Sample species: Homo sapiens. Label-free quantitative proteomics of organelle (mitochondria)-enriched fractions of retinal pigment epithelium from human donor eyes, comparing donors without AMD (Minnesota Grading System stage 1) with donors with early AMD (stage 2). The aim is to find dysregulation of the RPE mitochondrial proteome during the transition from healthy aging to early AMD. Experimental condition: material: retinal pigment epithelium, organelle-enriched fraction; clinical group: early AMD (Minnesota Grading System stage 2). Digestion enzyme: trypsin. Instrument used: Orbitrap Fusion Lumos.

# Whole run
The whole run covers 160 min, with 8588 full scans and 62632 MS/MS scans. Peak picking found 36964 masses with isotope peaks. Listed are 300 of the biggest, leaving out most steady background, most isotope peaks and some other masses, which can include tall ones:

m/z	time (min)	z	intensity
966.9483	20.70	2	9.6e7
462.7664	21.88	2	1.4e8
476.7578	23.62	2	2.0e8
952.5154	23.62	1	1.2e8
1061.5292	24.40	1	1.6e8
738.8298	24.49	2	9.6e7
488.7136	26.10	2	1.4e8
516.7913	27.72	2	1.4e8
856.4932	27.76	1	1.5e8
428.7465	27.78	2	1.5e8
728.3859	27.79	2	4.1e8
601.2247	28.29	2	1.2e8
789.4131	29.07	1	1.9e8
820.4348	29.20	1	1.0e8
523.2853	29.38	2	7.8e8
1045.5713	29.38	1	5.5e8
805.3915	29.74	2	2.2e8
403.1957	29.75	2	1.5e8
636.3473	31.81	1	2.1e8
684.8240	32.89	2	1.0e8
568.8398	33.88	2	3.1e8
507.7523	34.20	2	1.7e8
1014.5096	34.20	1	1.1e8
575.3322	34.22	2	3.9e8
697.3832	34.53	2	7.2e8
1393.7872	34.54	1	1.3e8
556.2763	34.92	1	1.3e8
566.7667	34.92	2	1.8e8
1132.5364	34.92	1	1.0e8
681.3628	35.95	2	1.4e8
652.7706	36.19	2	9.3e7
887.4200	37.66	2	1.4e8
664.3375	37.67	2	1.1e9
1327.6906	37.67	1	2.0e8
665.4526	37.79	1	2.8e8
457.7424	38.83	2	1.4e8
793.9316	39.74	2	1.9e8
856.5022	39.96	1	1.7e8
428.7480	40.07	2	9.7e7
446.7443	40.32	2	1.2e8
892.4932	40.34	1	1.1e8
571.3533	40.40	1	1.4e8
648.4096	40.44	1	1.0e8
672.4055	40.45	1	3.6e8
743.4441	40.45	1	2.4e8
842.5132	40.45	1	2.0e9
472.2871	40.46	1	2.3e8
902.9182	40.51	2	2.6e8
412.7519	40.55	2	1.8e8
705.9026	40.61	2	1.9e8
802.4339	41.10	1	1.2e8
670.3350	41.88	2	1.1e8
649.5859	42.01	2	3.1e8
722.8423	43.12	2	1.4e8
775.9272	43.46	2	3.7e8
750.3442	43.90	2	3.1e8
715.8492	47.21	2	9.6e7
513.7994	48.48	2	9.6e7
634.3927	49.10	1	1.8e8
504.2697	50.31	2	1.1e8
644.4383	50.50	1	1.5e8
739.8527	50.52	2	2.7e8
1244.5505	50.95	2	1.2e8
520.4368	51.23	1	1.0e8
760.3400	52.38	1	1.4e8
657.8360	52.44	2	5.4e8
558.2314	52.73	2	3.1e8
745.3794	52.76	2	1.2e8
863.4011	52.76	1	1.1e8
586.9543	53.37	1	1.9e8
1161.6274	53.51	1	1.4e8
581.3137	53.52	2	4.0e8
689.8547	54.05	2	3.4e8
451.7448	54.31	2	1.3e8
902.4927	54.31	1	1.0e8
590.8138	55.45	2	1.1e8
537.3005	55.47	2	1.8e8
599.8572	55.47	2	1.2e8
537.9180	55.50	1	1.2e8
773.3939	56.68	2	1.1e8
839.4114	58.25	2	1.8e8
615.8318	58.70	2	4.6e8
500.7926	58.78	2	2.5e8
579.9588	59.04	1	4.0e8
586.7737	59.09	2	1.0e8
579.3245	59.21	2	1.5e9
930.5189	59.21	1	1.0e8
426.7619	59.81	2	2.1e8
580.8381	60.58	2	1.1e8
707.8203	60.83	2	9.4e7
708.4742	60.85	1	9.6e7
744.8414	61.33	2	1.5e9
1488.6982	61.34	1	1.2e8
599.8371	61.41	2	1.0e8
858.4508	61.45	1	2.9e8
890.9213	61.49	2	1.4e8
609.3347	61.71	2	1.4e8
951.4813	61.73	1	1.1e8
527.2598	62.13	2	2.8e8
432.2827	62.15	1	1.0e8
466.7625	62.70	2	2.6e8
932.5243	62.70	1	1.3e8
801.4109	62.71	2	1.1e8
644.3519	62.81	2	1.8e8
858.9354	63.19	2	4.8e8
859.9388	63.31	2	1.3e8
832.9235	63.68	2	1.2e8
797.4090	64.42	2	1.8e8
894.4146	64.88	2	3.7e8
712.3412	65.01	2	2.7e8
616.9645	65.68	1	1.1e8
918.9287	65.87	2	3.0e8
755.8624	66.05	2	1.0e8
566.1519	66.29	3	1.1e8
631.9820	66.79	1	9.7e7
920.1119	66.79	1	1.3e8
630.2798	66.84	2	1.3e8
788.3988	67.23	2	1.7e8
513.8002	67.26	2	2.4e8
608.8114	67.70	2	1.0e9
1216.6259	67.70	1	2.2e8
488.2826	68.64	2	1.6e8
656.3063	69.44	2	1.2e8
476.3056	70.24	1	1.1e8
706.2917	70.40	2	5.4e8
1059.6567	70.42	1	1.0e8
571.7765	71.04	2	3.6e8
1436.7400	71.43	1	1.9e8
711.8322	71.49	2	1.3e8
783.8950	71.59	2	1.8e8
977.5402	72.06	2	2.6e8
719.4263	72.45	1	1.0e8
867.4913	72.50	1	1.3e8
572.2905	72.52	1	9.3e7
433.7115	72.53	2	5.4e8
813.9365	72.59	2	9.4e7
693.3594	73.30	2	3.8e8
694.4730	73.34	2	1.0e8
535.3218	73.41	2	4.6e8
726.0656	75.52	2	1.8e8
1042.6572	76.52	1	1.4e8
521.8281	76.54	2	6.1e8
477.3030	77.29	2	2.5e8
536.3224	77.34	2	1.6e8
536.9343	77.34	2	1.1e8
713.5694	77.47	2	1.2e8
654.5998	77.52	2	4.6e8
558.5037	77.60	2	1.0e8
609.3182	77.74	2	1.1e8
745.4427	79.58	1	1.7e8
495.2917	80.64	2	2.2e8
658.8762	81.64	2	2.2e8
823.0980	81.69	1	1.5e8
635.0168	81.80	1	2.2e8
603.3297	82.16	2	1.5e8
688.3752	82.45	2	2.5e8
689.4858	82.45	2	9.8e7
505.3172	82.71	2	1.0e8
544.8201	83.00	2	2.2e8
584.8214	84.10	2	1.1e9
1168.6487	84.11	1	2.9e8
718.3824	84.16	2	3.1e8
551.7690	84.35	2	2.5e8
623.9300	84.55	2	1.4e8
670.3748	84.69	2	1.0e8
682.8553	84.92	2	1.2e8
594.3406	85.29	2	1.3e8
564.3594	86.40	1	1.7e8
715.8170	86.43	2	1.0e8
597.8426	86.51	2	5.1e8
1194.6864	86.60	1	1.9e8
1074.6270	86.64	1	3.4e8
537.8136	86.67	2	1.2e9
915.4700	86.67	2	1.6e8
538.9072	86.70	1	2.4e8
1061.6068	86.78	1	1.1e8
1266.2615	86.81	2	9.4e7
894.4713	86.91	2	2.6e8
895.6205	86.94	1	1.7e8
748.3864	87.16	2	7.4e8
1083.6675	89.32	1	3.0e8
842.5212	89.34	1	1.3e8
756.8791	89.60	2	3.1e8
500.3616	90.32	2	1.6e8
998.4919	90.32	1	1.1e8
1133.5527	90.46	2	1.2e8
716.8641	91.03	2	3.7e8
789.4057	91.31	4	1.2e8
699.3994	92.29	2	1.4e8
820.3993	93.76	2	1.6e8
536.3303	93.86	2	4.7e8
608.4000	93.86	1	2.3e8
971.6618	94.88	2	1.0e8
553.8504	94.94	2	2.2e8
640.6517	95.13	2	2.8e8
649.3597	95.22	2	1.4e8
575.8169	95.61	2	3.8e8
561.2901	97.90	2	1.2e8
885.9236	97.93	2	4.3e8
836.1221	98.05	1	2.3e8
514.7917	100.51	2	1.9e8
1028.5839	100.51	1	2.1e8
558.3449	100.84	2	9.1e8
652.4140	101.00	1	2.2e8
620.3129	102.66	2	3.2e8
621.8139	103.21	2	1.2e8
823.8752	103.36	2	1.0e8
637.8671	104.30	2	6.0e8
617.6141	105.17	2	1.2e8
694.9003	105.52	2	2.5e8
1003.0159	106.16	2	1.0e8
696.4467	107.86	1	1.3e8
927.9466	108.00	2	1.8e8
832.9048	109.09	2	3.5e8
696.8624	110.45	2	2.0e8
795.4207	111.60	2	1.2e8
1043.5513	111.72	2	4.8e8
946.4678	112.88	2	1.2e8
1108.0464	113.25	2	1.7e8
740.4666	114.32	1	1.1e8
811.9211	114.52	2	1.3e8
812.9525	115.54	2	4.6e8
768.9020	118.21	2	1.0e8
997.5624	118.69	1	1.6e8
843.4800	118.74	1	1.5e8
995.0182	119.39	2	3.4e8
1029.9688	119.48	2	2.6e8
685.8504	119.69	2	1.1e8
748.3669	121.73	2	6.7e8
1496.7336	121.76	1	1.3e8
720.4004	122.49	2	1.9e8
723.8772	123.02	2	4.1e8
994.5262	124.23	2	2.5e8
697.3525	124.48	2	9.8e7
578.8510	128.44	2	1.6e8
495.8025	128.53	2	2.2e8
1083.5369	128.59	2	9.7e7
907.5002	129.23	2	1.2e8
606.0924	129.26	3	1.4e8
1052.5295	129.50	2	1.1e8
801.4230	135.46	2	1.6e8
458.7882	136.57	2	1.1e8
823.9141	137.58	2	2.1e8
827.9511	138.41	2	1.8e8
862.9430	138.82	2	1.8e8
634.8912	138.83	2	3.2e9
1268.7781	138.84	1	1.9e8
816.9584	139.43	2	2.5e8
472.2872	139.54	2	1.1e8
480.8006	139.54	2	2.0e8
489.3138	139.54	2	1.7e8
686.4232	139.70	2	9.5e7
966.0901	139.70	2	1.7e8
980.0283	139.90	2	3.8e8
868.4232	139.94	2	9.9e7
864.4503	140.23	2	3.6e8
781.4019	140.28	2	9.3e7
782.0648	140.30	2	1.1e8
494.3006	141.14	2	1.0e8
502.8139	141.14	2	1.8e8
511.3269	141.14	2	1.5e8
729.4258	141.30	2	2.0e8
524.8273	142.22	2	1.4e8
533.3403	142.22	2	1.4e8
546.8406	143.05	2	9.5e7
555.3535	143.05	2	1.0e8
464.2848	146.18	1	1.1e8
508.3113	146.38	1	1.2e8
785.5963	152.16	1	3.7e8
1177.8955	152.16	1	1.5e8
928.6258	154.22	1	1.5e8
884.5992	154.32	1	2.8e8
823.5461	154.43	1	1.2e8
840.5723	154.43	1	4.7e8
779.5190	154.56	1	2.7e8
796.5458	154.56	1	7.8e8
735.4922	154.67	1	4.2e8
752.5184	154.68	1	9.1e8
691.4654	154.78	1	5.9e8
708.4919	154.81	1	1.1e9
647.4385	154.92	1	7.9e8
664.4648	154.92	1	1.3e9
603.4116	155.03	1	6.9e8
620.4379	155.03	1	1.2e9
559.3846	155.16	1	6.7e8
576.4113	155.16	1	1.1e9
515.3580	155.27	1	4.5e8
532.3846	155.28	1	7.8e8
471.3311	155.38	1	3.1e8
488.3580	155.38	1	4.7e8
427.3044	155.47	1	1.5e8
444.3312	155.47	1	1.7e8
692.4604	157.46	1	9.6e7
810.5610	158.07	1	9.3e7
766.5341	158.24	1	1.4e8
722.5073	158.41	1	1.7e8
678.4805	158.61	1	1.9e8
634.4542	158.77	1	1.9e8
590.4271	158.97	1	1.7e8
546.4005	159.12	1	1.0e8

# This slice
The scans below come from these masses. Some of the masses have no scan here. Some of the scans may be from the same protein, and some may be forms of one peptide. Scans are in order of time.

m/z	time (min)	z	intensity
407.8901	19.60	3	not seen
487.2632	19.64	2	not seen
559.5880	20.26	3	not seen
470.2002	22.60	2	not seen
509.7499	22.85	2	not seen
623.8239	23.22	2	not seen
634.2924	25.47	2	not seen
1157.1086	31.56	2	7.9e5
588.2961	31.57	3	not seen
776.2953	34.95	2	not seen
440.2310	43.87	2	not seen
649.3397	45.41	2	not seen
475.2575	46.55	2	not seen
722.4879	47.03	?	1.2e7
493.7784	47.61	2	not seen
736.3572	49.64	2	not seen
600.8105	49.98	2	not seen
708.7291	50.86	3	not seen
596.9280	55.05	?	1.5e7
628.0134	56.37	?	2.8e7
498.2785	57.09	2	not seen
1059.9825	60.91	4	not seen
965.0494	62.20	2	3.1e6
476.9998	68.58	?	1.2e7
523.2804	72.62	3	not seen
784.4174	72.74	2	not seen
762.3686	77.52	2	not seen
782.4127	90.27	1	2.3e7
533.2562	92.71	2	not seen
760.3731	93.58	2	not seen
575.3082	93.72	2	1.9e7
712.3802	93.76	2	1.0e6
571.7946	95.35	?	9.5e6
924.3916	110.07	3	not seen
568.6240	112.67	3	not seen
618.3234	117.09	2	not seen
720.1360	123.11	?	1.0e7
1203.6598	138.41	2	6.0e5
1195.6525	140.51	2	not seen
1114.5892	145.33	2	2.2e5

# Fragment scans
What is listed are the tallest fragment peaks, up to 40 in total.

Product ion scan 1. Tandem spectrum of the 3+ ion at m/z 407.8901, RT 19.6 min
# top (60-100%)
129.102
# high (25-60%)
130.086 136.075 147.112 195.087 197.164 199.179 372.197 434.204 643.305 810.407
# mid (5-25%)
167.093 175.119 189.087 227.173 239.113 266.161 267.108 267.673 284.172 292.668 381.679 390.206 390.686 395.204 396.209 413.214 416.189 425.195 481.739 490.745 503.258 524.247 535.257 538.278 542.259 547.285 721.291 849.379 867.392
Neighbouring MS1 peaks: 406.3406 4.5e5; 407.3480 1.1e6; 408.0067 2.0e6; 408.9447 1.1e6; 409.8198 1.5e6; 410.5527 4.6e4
Assigned peaks:
* 147.11 = y1 +K
* 284.17 = y2 +H
* 413.21 = y3 +E
* 542.26 = y4 +E
* 643.31 = y5 +T
* 390.69 = y6(2+) +H
* 867.39 = y7 +S
* 434.20 = y7(2+)
* 490.75 = y8(2+) +L
* 547.29 = y9(2+) +I
* 538.28 = b9(2+)
* 129.10 = y1-H2O
* 130.09 = y1-NH3
* 266.16 = y2-H2O
* 395.20 = y3-H2O
* 524.25 = y4-H2O
* 381.68 = y6-H2O(2+)
* 849.38 = y7-H2O
* 425.20 = y7-H2O(2+)
* 481.74 = y8-H2O(2+)
* 239.11 = internal HT
* 267.11 = internal EH
Top candidate: KILSHTEEHK (prob. 99%)
From: Very-long-chain (3R)-3-hydroxyacyl-CoA dehydratase 2 (HACD2, Q6Y1H2)

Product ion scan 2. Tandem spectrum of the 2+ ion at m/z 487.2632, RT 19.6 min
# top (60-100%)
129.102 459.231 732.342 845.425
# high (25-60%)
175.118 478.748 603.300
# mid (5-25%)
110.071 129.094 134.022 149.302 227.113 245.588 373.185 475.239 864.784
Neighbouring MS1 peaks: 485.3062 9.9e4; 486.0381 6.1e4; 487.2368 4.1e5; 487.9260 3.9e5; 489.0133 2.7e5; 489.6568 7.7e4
Assigned peaks:
* 175.12 = y1 +R
* 475.24 = y3 +YH
* 603.30 = y4 +Q
* 732.34 = y5 +E
* 845.43 = y6 +L
* 478.75 = parent-NH3(2+)
* 110.07 = H immonium
Top candidate: KLEQYHR (prob. 99%)
From: Transmembrane and coiled-coil domain protein 3 (TMCC3, Q9ULS5)

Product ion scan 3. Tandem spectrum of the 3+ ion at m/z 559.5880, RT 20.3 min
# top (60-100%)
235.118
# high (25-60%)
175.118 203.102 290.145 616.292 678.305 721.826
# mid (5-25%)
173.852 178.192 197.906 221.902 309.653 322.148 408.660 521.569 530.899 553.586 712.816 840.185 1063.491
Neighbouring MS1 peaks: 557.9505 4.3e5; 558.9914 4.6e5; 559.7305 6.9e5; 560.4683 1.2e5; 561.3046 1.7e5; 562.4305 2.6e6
Assigned peaks:
* 175.12 = y1 +R
* 290.15 = y2 +D
* 309.65 = y5(2+) +GRD
* 678.31 = y11(2+)
* 721.83 = y12(2+) +S
* 235.12 = b2 +PH
* 322.15 = b3 +S
* 712.82 = y12-H2O(2+)
* 553.59 = parent-H2O(3+)
Top candidate: PHSPQYPHDGRDDR (prob. 90%)
From: 5,6-dihydroxyindole-2-carboxylic acid oxidase (TYRP1, P17643)

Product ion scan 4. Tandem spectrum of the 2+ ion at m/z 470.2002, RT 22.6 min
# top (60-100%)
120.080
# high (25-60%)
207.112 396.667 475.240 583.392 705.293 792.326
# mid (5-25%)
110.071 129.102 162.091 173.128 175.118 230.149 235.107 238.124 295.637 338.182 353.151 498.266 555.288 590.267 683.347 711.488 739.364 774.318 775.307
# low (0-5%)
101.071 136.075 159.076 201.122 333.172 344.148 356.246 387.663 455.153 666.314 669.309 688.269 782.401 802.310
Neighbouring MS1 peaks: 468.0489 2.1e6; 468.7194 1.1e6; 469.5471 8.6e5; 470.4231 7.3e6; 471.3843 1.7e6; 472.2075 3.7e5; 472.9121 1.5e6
Assigned peaks:
* 175.12 = y1 +R
* 338.18 = y2 +Y
* 475.24 = y3 +H
* 590.27 = y4 +D
* 295.64 = y4(2+)
* 705.29 = y5 +D
* 353.15 = y5(2+)
* 792.33 = y6 +S
* 396.67 = y6(2+)
* 235.11 = b2 +FS
* 688.27 = y5-NH3
* 344.15 = y5-H2O(2+)
* 774.32 = y6-H2O
* 387.66 = y6-H2O(2+)
* 207.11 = a2
* 455.15 = internal SDDH
* 110.07 = H immonium
* 120.08 = F immonium
* 136.08 = Y immonium
Top candidate: FSDDHYR (prob. 99%)
From: NAD(P) transhydrogenase, mitochondrial (NNT, Q13423)

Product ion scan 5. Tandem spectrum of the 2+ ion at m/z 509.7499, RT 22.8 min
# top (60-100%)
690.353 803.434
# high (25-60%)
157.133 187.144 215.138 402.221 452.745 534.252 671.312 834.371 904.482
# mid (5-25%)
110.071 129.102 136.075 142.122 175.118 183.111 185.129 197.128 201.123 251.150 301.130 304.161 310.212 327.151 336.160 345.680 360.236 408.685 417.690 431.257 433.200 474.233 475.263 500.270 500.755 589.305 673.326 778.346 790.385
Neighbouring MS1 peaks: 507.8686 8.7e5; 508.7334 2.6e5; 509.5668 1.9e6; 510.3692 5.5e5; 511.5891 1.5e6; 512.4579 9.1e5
Assigned peaks:
* 175.12 = y1 +R
* 304.16 = y2 +E
* 433.20 = y3 +E
* 534.25 = y4 +T
* 671.31 = y5 +H
* 336.16 = y5(2+)
* 834.37 = y6 +Y
* 417.69 = y6(2+)
* 474.23 = y7(2+) +L
* 185.13 = b2 +AL
* 327.15 = y5-H2O(2+)
* 408.69 = y6-H2O(2+)
* 157.13 = a2
* 110.07 = H immonium
* 136.08 = Y immonium
Top candidate: ALYHTEER (prob. 99%)
From: Inorganic pyrophosphatase 2, mitochondrial (PPA2, Q9H2U2)

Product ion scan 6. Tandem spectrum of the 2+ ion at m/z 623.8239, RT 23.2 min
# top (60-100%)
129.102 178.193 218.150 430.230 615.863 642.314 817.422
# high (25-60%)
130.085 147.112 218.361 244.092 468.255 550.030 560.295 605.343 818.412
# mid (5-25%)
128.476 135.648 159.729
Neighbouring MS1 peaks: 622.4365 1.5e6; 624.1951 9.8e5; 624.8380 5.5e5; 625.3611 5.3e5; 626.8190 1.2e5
Assigned peaks:
* 147.11 = y1 +K
* 218.15 = y2 +A
* 430.23 = y4 +PD
* 642.31 = y6 +PD
* 605.34 = b5
* 817.42 = b7 +PD
* 129.10 = y1-H2O
* 130.09 = y1-NH3
Top candidate: KPEHIPDPDAK (prob. 85%)
From: Calreticulin (CALR, P27797)

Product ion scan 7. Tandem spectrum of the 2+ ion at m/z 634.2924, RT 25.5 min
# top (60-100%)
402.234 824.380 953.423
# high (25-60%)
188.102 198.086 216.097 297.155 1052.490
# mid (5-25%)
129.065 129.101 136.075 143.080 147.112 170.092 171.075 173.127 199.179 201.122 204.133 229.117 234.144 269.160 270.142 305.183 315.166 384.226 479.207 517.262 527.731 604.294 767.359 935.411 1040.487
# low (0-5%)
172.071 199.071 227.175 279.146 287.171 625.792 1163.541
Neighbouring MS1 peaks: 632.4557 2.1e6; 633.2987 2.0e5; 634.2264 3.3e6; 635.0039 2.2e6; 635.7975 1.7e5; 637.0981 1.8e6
Assigned peaks:
* 147.11 = y1 +K
* 204.13 = y2 +G
* 305.18 = y3 +T
* 402.23 = y4 +P
* 517.26 = y5 +D
* 604.29 = y6 +S
* 767.36 = y7 +Y
* 824.38 = y8 +G
* 953.42 = y9 +E
* 1052.49 = y10 +V
* 216.10 = b2 +NT
* 315.17 = b3 +V
* 129.10 = y1-H2O
* 384.23 = y4-H2O
* 935.41 = y9-H2O
* 198.09 = b2-H2O
* 199.07 = b2-NH3
* 297.16 = b3-H2O
* 188.10 = a2
* 287.17 = a3
* 173.13 = internal TV-CO
* 201.12 = internal TV
* 229.12 = internal VE
* 136.08 = Y immonium
Top candidate: NTVEGYSDPTGK (prob. 99%)
From: 5,6-dihydroxyindole-2-carboxylic acid oxidase (TYRP1, P17643)

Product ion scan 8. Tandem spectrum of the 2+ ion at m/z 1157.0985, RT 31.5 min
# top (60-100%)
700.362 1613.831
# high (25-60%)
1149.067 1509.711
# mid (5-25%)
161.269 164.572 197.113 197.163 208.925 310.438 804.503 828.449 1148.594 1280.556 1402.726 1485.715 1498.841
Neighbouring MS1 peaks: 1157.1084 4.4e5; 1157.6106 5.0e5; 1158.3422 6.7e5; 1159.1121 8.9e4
Assigned peaks:
* 700.36 = y6
* 1509.71 = y13
* 804.50 = b7
* 1498.84 = b13
* 1613.83 = b14 +D
* 1148.59 = parent-NH3(2+)
Top candidate: KLALQLHPDRNPDDPQAQEK (prob. 60%)
From: DnaJ homolog subfamily B member 11 (DNAJB11, Q9UBS4), if the peptide is right

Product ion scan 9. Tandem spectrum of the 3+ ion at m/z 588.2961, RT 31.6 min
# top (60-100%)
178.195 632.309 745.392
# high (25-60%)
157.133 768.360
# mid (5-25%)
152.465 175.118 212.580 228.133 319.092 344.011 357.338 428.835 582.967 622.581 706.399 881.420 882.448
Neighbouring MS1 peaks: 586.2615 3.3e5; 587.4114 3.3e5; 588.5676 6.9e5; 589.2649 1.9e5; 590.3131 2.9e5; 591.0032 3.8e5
Assigned peaks:
* 175.12 = y1 +R
* 632.31 = y6
* 745.39 = y7 +L
* 882.45 = y8 +H
* 228.13 = b2 +LN
* 881.42 = b8
Top candidate: LNSHMNALHLGSQANR (prob. 90%)
From: Glucose-6-phosphate 1-dehydrogenase (G6PD, P11413)

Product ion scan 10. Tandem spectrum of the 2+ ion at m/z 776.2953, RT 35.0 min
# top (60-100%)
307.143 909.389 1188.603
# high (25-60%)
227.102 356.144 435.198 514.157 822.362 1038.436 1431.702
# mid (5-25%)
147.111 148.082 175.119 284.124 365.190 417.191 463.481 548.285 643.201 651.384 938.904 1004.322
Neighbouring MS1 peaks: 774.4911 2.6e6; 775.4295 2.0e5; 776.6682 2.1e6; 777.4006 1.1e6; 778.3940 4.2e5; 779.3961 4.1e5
Assigned peaks:
* 147.11 = y1 +K
* 307.14 = y2 +C(cam)
* 435.20 = y3 +Q
* 548.29 = y4 +L
* 822.36 = y6 +NC(cam)
* 909.39 = y7 +S
* 1038.44 = y8 +E
* 514.16 = b5
* 643.20 = b6 +E
* 1004.32 = b9 +SNC(cam)
* 417.19 = y3-H2O
* 227.10 = internal PE
* 284.12 = internal GPE
* 356.14 = internal PEE
Top candidate: C(pyrocam)SGPEESNC(cam)LQC(cam)K (prob. 70%)
From: Protein disulfide isomerase CRELD1 (CRELD1, Q96HD1), if the peptide is right

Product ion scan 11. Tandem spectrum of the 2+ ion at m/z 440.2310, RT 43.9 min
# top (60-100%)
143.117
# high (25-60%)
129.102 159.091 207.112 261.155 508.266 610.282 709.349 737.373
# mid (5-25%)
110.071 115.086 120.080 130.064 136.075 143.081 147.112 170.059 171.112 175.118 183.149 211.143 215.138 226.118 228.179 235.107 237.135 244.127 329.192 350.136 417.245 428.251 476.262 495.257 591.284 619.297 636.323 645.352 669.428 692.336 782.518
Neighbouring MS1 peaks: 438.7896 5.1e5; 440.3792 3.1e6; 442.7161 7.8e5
Assigned peaks:
* 147.11 = y1 +K
* 261.16 = y2 +N
* 495.26 = y4 +SF
* 610.28 = y5 +D
* 709.35 = y6 +V
* 171.11 = b2 +GL
* 129.10 = y1-H2O
* 244.13 = y2-NH3
* 143.12 = a2
* 207.11 = internal SF-CO
* 235.11 = internal SF
* 350.14 = internal DSF
* 120.08 = F immonium
Top candidate: GLVDSFNK (prob. 99%)
From: Protein disulfide isomerase CRELD1 (CRELD1, Q96HD1)

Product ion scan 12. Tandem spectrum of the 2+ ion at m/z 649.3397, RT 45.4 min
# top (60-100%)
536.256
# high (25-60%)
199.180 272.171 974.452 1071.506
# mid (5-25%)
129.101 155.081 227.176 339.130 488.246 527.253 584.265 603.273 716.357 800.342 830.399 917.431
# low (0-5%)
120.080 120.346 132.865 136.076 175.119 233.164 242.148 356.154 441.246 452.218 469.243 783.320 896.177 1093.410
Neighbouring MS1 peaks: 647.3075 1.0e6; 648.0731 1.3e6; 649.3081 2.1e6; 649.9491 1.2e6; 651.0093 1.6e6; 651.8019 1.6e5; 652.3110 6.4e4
Assigned peaks:
* 175.12 = y1 +R
* 272.17 = y2 +P
* 488.25 = y4 +SE
* 603.27 = y5 +D
* 716.36 = y6 +L
* 830.40 = y7 +N
* 917.43 = y8 +S
* 974.45 = y9 +G
* 1071.51 = y10 +P
* 536.26 = y10(2+)
* 227.18 = b2 +LI
* 527.25 = y10-H2O(2+)
* 199.18 = a2
* 155.08 = internal PG
* 356.15 = internal PGSN
* 469.24 = internal PGSNL
* 584.27 = internal PGSNLD
Top candidate: LIPGSNLDSEPR (prob. 99%)
From: Protein GOLM2 (GOLM2, Q6P4E1)

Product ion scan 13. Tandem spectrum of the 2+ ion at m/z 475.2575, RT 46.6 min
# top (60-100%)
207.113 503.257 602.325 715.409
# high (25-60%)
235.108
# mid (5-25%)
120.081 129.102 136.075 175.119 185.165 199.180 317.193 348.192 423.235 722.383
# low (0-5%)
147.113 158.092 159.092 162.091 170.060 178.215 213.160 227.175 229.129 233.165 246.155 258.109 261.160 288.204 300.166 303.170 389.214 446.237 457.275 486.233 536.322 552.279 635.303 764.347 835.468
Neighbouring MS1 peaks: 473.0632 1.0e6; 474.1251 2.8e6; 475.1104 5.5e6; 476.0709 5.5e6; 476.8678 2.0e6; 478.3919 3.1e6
Assigned peaks:
* 175.12 = y1 +R
* 246.16 = y2 +A
* 317.19 = y3 +A
* 446.24 = y4 +E
* 503.26 = y5 +G
* 602.33 = y6 +V
* 715.41 = y7 +L
* 235.11 = b2 +SF
* 348.19 = b3 +L
* 158.09 = y1-NH3
* 229.13 = y2-NH3
* 300.17 = y3-NH3
* 486.23 = y5-NH3
* 207.11 = a2
* 185.17 = internal LV-CO
* 213.16 = internal LV
* 233.17 = internal FL-CO
* 258.11 = internal GEA
* 261.16 = internal FL
* 120.08 = F immonium
Top candidate: SFLVGEAAR (prob. 99%)
From: Peroxisomal acyl-coenzyme A oxidase 1 (ACOX1, Q15067)

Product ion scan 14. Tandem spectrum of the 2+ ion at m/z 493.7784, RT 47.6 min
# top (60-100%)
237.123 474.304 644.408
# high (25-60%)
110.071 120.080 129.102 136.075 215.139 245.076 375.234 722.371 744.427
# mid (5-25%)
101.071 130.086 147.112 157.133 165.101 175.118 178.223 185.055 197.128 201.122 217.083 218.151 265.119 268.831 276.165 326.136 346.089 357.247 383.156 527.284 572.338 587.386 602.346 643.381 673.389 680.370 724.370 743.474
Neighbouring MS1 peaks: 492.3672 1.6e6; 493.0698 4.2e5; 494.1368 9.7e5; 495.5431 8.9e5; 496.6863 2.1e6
Assigned peaks:
* 147.11 = y1 +K
* 218.15 = y2 +A
* 602.35 = y6
* 673.39 = y7 +A
* 744.43 = y8 +A
* 129.10 = y1-H2O
* 130.09 = y1-NH3
* 201.12 = y2-NH3
* 680.37 = b7-H2O
* 215.14 = a2
Top candidate: ELAALEAAAK (prob. 99%)
From: Cyclic nucleotide-gated channel beta-1 (CNGB1, Q14028)
Probably mixed in: EDVGLVVTR, charge 2, m/z 494.28; its peaks: y1 175.12, b2 245.08, y2 276.17, y3 375.23, y4 474.30, y5 587.39, y6 644.41, y7 743.47

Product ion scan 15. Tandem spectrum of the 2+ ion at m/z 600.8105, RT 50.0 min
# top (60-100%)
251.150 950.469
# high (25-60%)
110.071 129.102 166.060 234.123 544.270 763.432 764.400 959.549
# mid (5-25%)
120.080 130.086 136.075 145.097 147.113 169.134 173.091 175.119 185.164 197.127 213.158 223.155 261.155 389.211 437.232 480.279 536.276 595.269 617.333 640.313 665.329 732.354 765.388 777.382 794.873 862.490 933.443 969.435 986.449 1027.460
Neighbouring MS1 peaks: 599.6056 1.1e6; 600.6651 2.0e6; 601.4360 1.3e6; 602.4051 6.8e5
Assigned peaks:
* 147.11 = y1 +K
* 261.16 = y2 +N
* 389.21 = y3 +Q
* 536.28 = y4 +F
* 764.40 = y6 +VE
* 950.47 = y7 +W
* 544.27 = y8(2+) +H
* 251.15 = b2 +LH
* 437.23 = b3 +W
* 665.33 = b5 +VE
* 129.10 = y1-H2O
* 130.09 = y1-NH3
* 933.44 = y7-NH3
* 223.16 = a2
* 110.07 = H immonium
* 120.08 = F immonium
Top candidate: LHWVEFQNK (prob. 99%)
From: V-type proton ATPase 116 kDa subunit a 1 (ATP6V0A1, Q93050) (or a close relative)

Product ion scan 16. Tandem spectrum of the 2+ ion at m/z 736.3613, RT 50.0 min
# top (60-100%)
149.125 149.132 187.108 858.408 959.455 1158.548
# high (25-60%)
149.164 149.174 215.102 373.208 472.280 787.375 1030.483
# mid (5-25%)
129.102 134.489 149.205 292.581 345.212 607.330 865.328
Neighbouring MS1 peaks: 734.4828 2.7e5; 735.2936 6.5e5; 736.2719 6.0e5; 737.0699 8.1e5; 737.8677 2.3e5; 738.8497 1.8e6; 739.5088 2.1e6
Assigned peaks:
* 787.38 = y6
* 858.41 = y7 +A
* 959.46 = y8 +T
* 1030.48 = y9 +A
* 1158.55 = y11 +GA
* 215.10 = b2 +DV
* 187.11 = a2
Top candidate: DVVGAATAGQTYYR (prob. 90%)
From: Cyclic nucleotide-gated channel beta-1 (CNGB1, Q14028)

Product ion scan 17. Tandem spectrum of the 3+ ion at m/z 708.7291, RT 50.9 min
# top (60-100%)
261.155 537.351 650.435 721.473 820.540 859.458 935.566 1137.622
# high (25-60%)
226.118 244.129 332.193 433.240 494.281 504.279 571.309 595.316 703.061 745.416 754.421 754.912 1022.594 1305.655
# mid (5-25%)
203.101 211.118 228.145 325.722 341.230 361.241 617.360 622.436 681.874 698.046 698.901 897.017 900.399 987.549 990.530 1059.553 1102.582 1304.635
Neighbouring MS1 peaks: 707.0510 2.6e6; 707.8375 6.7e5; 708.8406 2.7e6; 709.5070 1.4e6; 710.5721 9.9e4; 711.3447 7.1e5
Assigned peaks:
* 261.16 = y2 +NK
* 332.19 = y3 +A
* 433.24 = y4 +T
* 504.28 = y5 +A
* 617.36 = y6 +L
* 745.42 = y7 +Q
* 859.46 = y8 +N
* 987.55 = y9 +K
* 494.28 = y9(2+)
* 1102.58 = y10 +D
* 595.32 = y11(2+) +S
* 1304.64 = y12 +D
* 228.15 = b2 +AR
* 341.23 = b3 +I
* 537.35 = b5 +PV
* 650.44 = b6 +I
* 325.72 = b6(2+)
* 721.47 = b7 +A
* 361.24 = b7(2+)
* 820.54 = b8 +V
* 935.57 = b9 +D
* 1022.59 = b10 +S
* 1137.62 = b11 +D
* 754.42 = b14(2+) +KNQ
* 244.13 = y2-NH3
* 211.12 = b2-NH3
* 681.87 = b13-NH3(2+)
* 622.44 = a6
* 703.06 = parent-NH3(3+)
Top candidate: ARIPVIAVDSDKNQLATANK (prob. 99%)
From: Peroxisomal bifunctional enzyme (EHHADH, Q08426)

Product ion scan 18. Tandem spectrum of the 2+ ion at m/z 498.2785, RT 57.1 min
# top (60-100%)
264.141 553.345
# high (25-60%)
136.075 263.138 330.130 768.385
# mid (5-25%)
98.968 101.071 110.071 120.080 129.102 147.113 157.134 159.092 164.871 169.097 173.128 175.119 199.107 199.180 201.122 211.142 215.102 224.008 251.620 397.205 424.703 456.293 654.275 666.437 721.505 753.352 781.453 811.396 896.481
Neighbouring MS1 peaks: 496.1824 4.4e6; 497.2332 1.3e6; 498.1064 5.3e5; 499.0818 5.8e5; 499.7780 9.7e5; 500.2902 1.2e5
Assigned peaks:
* 175.12 = y1 +R
* 456.29 = y4 +PAL
* 553.35 = y5 +P
* 781.45 = y7 +DL
* 896.48 = y8 +D
* 215.10 = b2 +VD
* 330.13 = b3 +D
Top candidate: VDDLPPALR (prob. 99%)
From: Protein GOLM2 (GOLM2, Q6P4E1)

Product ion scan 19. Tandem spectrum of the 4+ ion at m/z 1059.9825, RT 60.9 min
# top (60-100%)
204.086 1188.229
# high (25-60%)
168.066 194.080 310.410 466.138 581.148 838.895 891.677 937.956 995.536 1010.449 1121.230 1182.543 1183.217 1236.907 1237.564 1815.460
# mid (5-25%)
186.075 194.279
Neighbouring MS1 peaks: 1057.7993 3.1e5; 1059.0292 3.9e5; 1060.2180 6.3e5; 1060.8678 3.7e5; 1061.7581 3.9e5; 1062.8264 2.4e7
Assigned peaks: nothing assigned
Top candidate: unidentified

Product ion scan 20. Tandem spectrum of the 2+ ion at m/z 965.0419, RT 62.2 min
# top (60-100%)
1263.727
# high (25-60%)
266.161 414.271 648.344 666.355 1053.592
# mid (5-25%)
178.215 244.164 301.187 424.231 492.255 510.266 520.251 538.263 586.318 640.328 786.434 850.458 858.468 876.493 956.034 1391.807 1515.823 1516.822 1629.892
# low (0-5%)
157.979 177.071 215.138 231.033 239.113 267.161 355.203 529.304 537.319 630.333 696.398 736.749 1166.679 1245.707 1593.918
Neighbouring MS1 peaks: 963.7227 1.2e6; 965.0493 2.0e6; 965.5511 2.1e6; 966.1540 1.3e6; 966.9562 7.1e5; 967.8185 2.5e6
Assigned peaks:
* 244.16 = y2 +PK
* 301.19 = y3 +G
* 414.27 = y4 +I
* 586.32 = y6 +GD
* 786.43 = y8 +TV
* 1053.59 = y11 +PGI
* 1166.68 = y12 +L
* 1263.73 = y13 +P
* 538.26 = b5
* 666.36 = b6 +K
* 876.49 = b8 +PL
* 1515.82 = b15
* 1245.71 = y13-H2O
* 520.25 = b5-H2O
* 648.34 = b6-H2O
* 215.14 = a2
* 510.27 = a5
* 956.03 = parent-H2O(2+)
* 239.11 = internal TH
* 266.16 = internal HK
* 424.23 = internal GTHK
* 1516.82 = b15 iso1
Top candidate: EIGTHKPLPGITVGDIGPK (prob. 99%)
From: Peroxisomal acyl-coenzyme A oxidase 1 (ACOX1, Q15067)

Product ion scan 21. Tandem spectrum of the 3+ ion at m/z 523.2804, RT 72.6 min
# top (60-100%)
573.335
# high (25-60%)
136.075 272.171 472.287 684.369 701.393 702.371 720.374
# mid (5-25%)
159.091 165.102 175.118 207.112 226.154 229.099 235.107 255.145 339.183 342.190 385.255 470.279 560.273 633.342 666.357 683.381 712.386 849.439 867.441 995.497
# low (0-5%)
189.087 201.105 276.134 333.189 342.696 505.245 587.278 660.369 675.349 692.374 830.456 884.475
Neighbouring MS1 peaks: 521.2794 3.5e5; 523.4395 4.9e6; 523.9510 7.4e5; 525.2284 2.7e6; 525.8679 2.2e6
Assigned peaks:
* 175.12 = y1 +R
* 272.17 = y2 +P
* 385.26 = y3 +L
* 472.29 = y4 +S
* 573.34 = y5 +T
* 701.39 = y6 +Q
* 226.15 = b2 +KP
* 470.28 = b4 +ML
* 633.34 = b5 +Y
* 720.37 = b6 +S
* 867.44 = b7 +F
* 995.50 = b8 +Q
* 255.15 = y2-NH3
* 683.38 = y6-H2O
* 684.37 = y6-NH3
* 830.46 = y7-H2O
* 339.18 = b3-H2O
* 849.44 = b7-H2O
* 692.37 = a6
* 189.09 = internal TS
* 201.11 = internal PM-CO
* 207.11 = internal SF-CO
* 229.10 = internal PM
* 235.11 = internal SF
* 276.13 = internal FQ
* 505.25 = internal PMLY
* 136.08 = Y immonium
Top candidate: KPMLYSFQTSLPR (prob. 99%)
From: Carnitine O-palmitoyltransferase 1, liver isoform (CPT1A, P50416)

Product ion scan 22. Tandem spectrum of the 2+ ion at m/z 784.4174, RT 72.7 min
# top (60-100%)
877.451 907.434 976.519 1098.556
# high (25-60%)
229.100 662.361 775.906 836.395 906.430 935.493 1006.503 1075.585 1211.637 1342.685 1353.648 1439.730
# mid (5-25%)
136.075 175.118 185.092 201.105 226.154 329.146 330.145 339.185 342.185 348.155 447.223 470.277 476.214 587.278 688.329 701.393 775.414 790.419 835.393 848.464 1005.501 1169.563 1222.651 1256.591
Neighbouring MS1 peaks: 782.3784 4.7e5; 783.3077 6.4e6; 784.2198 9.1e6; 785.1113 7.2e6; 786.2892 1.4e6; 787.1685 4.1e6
Same neutral mass as scan 21, in a different charge state and at about the same time. Recurring here: scan 21's b2, b4, y1 and y6.
Assigned peaks:
* 175.12 = y1 +R
* 701.39 = y6
* 848.46 = y7 +F
* 935.49 = y8 +S
* 1098.56 = y9 +Y
* 1211.64 = y10 +L
* 1342.69 = y11 +M
* 1439.73 = y12 +P
* 226.15 = b2 +KP
* 470.28 = b4 +ML
* 339.19 = b3-H2O
* 775.41 = parent-H2O(2+)
* 775.91 = parent-NH3(2+)
* 342.19 = internal PML
* 136.08 = Y immonium
Top candidate: KPMLYSFQTSLPR (prob. 99%)
From: Carnitine O-palmitoyltransferase 1, liver isoform (CPT1A, P50416)
Probably mixed in: STGTFVVSQPLNYR, charge 2, m/z 784.91; its peaks: y5 662.36, y6 790.42, y7 877.45, y8 976.52, y9 1075.59, y10 1222.65

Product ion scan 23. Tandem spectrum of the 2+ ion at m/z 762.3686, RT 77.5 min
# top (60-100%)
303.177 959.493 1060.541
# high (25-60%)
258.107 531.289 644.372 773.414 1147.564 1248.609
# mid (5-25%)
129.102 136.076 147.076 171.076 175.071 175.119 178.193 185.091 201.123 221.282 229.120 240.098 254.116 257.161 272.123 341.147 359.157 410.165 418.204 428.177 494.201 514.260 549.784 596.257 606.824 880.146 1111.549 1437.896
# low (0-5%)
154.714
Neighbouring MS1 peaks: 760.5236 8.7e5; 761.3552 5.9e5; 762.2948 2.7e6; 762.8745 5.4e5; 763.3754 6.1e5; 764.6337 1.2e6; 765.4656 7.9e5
Assigned peaks:
* 175.12 = y1 +R
* 303.18 = y2 +Q
* 418.20 = y3 +D
* 531.29 = y4 +L
* 644.37 = y5 +L
* 773.41 = y6 +E
* 959.49 = y7 +W
* 1060.54 = y8 +T
* 1147.56 = y9 +S
* 1248.61 = y10 +T
* 175.07 = b2 +SS
* 514.26 = y4-NH3
* 258.11 = b3-H2O
* 359.16 = b4-H2O
* 147.08 = a2
* 201.12 = internal LD-CO
* 229.12 = internal LD
Top candidate: SSTTSTWELLDQR (prob. 99%)
From: Probable cysteine--tRNA ligase, mitochondrial (CARS2, Q9HA77)

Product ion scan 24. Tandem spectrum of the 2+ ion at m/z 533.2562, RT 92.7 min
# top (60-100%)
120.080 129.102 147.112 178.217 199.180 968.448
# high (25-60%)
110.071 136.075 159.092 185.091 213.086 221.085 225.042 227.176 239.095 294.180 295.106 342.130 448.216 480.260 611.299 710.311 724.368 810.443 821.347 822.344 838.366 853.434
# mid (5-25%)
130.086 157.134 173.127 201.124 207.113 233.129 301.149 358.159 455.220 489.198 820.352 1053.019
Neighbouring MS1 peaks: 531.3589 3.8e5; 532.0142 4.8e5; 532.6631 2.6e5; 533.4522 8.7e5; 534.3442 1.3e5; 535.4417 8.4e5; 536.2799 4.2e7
Assigned peaks:
* 147.11 = y1 +K
* 294.18 = y2 +F
* 480.26 = y3 +W
* 611.30 = y4 +M
* 853.43 = y6 +EI
* 968.45 = y7 +D
* 213.09 = b2 +PD
* 342.13 = b3 +E
* 455.22 = b4 +I
* 129.10 = y1-H2O
* 130.09 = y1-NH3
* 185.09 = a2
* 358.16 = internal DEI
* 489.20 = internal DEIM
* 120.08 = F immonium
* 159.09 = W immonium
Top candidate: PDEIMWFK (prob. 99%)
From: Peroxisomal acyl-coenzyme A oxidase 1 (ACOX1, Q15067)

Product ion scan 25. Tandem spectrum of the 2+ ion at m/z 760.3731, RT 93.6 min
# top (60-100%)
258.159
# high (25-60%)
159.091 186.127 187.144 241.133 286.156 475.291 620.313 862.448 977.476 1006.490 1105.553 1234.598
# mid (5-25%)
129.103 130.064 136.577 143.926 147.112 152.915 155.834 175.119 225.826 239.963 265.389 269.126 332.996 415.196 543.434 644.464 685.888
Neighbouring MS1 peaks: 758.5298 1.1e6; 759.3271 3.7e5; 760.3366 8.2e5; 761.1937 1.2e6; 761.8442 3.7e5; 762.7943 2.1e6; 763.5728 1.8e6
Assigned peaks:
* 147.11 = y1 +K
* 475.29 = y4 +SLQ
* 1006.49 = y8
* 1105.55 = y9 +V
* 1234.60 = y10 +E
* 286.16 = b2 +WV
* 415.20 = b3 +E
* 129.10 = y1-H2O
* 258.16 = a2
* 159.09 = W immonium
Top candidate: WVEVDTWESLQK (prob. 90%)
From: Nicotinamide/nicotinic acid mononucleotide adenylyltransferase 1 (NMNAT1, Q9HAN9)

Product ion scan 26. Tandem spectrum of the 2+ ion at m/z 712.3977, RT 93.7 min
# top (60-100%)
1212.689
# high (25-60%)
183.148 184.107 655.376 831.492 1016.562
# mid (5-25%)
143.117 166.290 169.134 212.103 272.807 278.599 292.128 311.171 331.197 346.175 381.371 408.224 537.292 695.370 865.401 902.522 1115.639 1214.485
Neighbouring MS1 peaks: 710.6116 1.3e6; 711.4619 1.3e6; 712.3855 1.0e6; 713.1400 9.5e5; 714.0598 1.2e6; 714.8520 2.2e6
Assigned peaks:
* 831.49 = y7
* 902.52 = y8 +A
* 1016.56 = y9 +N
* 1115.64 = y10 +V
* 1212.69 = y11 +P
* 655.38 = y12(2+) +P
* 212.10 = b2 +NP
* 408.22 = b4 +PV
* 292.13 = b3-NH3
* 184.11 = a2
* 311.17 = internal PVN
Top candidate: NPPVNAIS(fo)TTLLR (prob. 45%); else NPPVNAISTT(fo)LLR (prob. 20%); else NPPVNAIST(fo)TLLR (prob. 20%)
From: Peroxisomal bifunctional enzyme (EHHADH, Q08426)

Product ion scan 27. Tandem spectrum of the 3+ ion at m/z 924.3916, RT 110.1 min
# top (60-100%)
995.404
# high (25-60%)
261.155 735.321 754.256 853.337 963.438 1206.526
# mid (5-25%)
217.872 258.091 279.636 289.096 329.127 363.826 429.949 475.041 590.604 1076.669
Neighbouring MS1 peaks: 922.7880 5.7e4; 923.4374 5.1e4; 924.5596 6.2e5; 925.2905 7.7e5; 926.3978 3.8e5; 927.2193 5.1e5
Assigned peaks:
* 261.16 = y2 +NK
* 735.32 = y5 +C(cam)QW
* 963.44 = y7 +DI
* 1206.53 = y9 +NE
* 754.26 = b6
* 853.34 = b7 +V
* 995.40 = b9 +AA
* 279.64 = y4-NH3(2+)
* 258.09 = internal PC(cam)
* 289.10 = internal C(cam)Q
* 329.13 = internal APC(cam)
Top candidate: C(pyrocam)WAHSEVAAPC(cam)ALENEDIC(cam)QWNK (prob. 35%)
From: GPI alpha-1,4-mannosyltransferase I, stabilizing subunit (PIGX, Q8TBF5), if the peptide is right

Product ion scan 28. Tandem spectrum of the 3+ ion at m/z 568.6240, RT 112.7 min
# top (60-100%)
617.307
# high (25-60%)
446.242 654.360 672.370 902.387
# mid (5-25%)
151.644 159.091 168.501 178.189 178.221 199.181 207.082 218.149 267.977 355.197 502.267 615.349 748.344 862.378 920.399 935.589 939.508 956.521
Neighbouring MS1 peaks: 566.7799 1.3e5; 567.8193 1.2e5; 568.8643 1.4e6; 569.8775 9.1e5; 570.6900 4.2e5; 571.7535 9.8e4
Assigned peaks:
* 218.15 = y2 +AK
* 446.24 = y4 +PM
* 617.31 = y6 +GN
* 748.34 = y7 +M
* 355.20 = b4
* 502.27 = b5 +F
* 615.35 = b6 +I
* 672.37 = b7 +G
* 956.52 = b10 +LGN
* 902.39 = y9-NH3
* 654.36 = b7-H2O
Top candidate: TPVGFIGLGNMGNPMAK (prob. 95%)
From: 3-hydroxyisobutyrate dehydrogenase, mitochondrial (HIBADH, P31937)

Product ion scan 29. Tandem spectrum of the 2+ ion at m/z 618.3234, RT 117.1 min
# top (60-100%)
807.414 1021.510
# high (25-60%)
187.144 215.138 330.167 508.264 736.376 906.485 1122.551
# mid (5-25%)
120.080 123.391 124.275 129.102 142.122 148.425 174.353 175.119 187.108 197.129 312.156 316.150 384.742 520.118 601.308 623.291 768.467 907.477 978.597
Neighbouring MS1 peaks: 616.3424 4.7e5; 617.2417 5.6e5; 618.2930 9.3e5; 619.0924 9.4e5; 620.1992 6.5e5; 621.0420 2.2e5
Assigned peaks:
* 175.12 = y1 +R
* 508.26 = y3 +FW
* 623.29 = y4 +D
* 736.38 = y5 +L
* 807.41 = y6 +A
* 906.49 = y7 +V
* 1021.51 = y8 +D
* 1122.55 = y9 +T
* 215.14 = b2 +IT
* 330.17 = b3 +D
* 197.13 = b2-H2O
* 312.16 = b3-H2O
* 187.14 = a2
* 316.15 = internal TDV
* 120.08 = F immonium
Top candidate: ITDVALDFWR (prob. 99%)
From: Torsin-1A (TOR1A, O14656)

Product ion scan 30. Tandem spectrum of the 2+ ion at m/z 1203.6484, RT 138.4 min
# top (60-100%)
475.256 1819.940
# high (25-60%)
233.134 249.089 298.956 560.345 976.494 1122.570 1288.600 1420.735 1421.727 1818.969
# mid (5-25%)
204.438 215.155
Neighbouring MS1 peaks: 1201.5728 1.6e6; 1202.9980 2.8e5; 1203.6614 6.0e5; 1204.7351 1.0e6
Assigned peaks:
* 1122.57 = y11
* 1420.74 = y14 +NAI
* 1818.97 = y18
* 475.26 = b4
* 976.49 = y10-NH3
* 249.09 = internal TM(ox)
* 1421.73 = y14 iso1
Top candidate: IITM(ox)LPTSINAIEAYSGANGILK (prob. 60%)
From: 3-hydroxyisobutyrate dehydrogenase, mitochondrial (HIBADH, P31937), if the peptide is right

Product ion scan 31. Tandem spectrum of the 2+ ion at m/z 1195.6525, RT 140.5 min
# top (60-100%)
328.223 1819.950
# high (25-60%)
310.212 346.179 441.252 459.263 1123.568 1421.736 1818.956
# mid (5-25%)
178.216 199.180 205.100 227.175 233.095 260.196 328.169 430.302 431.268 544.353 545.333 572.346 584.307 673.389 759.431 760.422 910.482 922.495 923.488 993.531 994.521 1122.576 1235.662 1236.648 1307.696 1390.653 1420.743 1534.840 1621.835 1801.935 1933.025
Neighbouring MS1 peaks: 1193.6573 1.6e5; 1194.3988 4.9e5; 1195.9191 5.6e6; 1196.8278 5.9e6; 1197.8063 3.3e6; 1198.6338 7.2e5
Assigned peaks:
* 260.20 = y2 +LK
* 430.30 = y4 +GI
* 759.43 = y8
* 922.50 = y9 +Y
* 993.53 = y10 +A
* 1122.58 = y11 +E
* 1235.66 = y12 +I
* 1420.74 = y14 +NA
* 1818.96 = y18
* 227.18 = b2 +II
* 328.22 = b3 +T
* 459.26 = b4 +M
* 572.35 = b5 +L
* 1801.94 = y18-NH3
* 310.21 = b3-H2O
* 441.25 = b4-H2O
* 199.18 = a2
* 431.27 = a4
* 544.35 = a5
* 205.10 = internal TM-CO
* 233.10 = internal TM
* 328.17 = internal ITM-H2O
* 346.18 = internal ITM
* 584.31 = internal PTSINA
* 1421.74 = y14 iso1
* 1819.95 = y18 iso1
Top candidate: IITMLPTSINAIEAYSGANGILK (prob. 99%)
From: 3-hydroxyisobutyrate dehydrogenase, mitochondrial (HIBADH, P31937)

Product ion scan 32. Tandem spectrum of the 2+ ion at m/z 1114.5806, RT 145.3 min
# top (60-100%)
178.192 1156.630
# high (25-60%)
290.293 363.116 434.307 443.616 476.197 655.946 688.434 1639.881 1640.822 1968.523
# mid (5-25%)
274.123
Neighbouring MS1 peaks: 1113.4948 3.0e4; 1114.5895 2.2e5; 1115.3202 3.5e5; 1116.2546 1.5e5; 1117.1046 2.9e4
Assigned peaks:
* 1156.63 = y10
* 1639.88 = y15
* 274.12 = b2 +IC(cam)
* 476.20 = b4 +MA
* 363.12 = internal C(cam)MA
Top candidate: IC(cam)MAIPAMAIPPLIMDTLEK (prob. 60%)
From: Sideroflexin-3 (SFXN3, Q9BWM7), if the peptide is right

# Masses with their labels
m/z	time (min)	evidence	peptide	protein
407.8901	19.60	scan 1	KILSHTEEHK	HACD2
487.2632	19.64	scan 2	KLEQYHR	TMCC3
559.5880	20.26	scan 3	PHSPQYPHDGRDDR	TYRP1
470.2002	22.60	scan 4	FSDDHYR	NNT
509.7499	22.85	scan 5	ALYHTEER	PPA2
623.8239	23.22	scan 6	KPEHIPDPDAK	CALR
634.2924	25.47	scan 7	NTVEGYSDPTGK	TYRP1
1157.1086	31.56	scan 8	KLALQLHPDRNPDDPQAQEK (uncertain)	DNAJB11, if the peptide is right
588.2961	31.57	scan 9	LNSHMNALHLGSQANR	G6PD
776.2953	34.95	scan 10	C(pyrocam)SGPEESNC(cam)LQC(cam)K (uncertain)	CRELD1, if the peptide is right
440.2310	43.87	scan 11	GLVDSFNK	CRELD1
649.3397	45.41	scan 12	LIPGSNLDSEPR	GOLM2
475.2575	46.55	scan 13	SFLVGEAAR	ACOX1
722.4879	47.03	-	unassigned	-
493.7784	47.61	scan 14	ELAALEAAAK	CNGB1
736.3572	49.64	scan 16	DVVGAATAGQTYYR	CNGB1
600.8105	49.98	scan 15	LHWVEFQNK	ATP6V0A1 (or a close relative)
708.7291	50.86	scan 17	ARIPVIAVDSDKNQLATANK	EHHADH
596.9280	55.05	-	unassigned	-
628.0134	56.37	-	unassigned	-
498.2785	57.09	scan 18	VDDLPPALR	GOLM2
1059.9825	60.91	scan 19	unassigned	-
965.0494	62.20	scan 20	EIGTHKPLPGITVGDIGPK	ACOX1
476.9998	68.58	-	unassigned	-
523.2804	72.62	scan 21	KPMLYSFQTSLPR	CPT1A
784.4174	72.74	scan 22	KPMLYSFQTSLPR	CPT1A
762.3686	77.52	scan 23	SSTTSTWELLDQR	CARS2
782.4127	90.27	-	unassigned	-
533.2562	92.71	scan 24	PDEIMWFK	ACOX1
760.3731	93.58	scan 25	WVEVDTWESLQK	NMNAT1
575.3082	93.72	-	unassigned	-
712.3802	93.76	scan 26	NPPVNAIS(fo)TTLLR (site uncertain)	EHHADH
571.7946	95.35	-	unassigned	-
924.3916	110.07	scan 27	C(pyrocam)WAHSEVAAPC(cam)ALENEDIC(cam)QWNK (only a guess)	PIGX, if the peptide is right
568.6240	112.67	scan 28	TPVGFIGLGNMGNPMAK	HIBADH
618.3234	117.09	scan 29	ITDVALDFWR	TOR1A
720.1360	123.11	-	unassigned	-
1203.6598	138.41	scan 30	IITM(ox)LPTSINAIEAYSGANGILK (uncertain)	HIBADH, if the peptide is right
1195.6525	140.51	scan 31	IITMLPTSINAIEAYSGANGILK	HIBADH
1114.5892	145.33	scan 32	IC(cam)MAIPAMAIPPLIMDTLEK (uncertain)	SFXN3, if the peptide is right

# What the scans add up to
- Scans 3 and 7: 2 peptides of 5,6-dihydroxyindole-2-carboxylic acid oxidase (TYRP1, P17643). These scans cover residues 74-87 and 357-368 of its 537 residues.
- Scans 12 and 18: 2 peptides of Protein GOLM2 (GOLM2, Q6P4E1). These scans cover residues 262-270 and 324-335 of its 436 residues.
- Scans 13, 20 and 24: 3 peptides of Peroxisomal acyl-coenzyme A oxidase 1 (ACOX1, Q15067). These scans cover residues 82-89, 211-229 and 283-291 of its 660 residues.
- Scans 14 and 16: 2 peptides of Cyclic nucleotide-gated channel beta-1 (CNGB1, Q14028). These scans cover residues 881-894 and 1138-1147 of its 1251 residues.
- Scans 17 and 26: 2 peptides of Peroxisomal bifunctional enzyme (EHHADH, Q08426). These scans cover residues 18-30 and 319-338 of its 723 residues.
- Scans 28 and 31: 2 peptides of 3-hydroxyisobutyrate dehydrogenase, mitochondrial (HIBADH, P31937). These scans cover residues 40-56 and 99-121 of its 336 residues. Scan 30 may belong here too.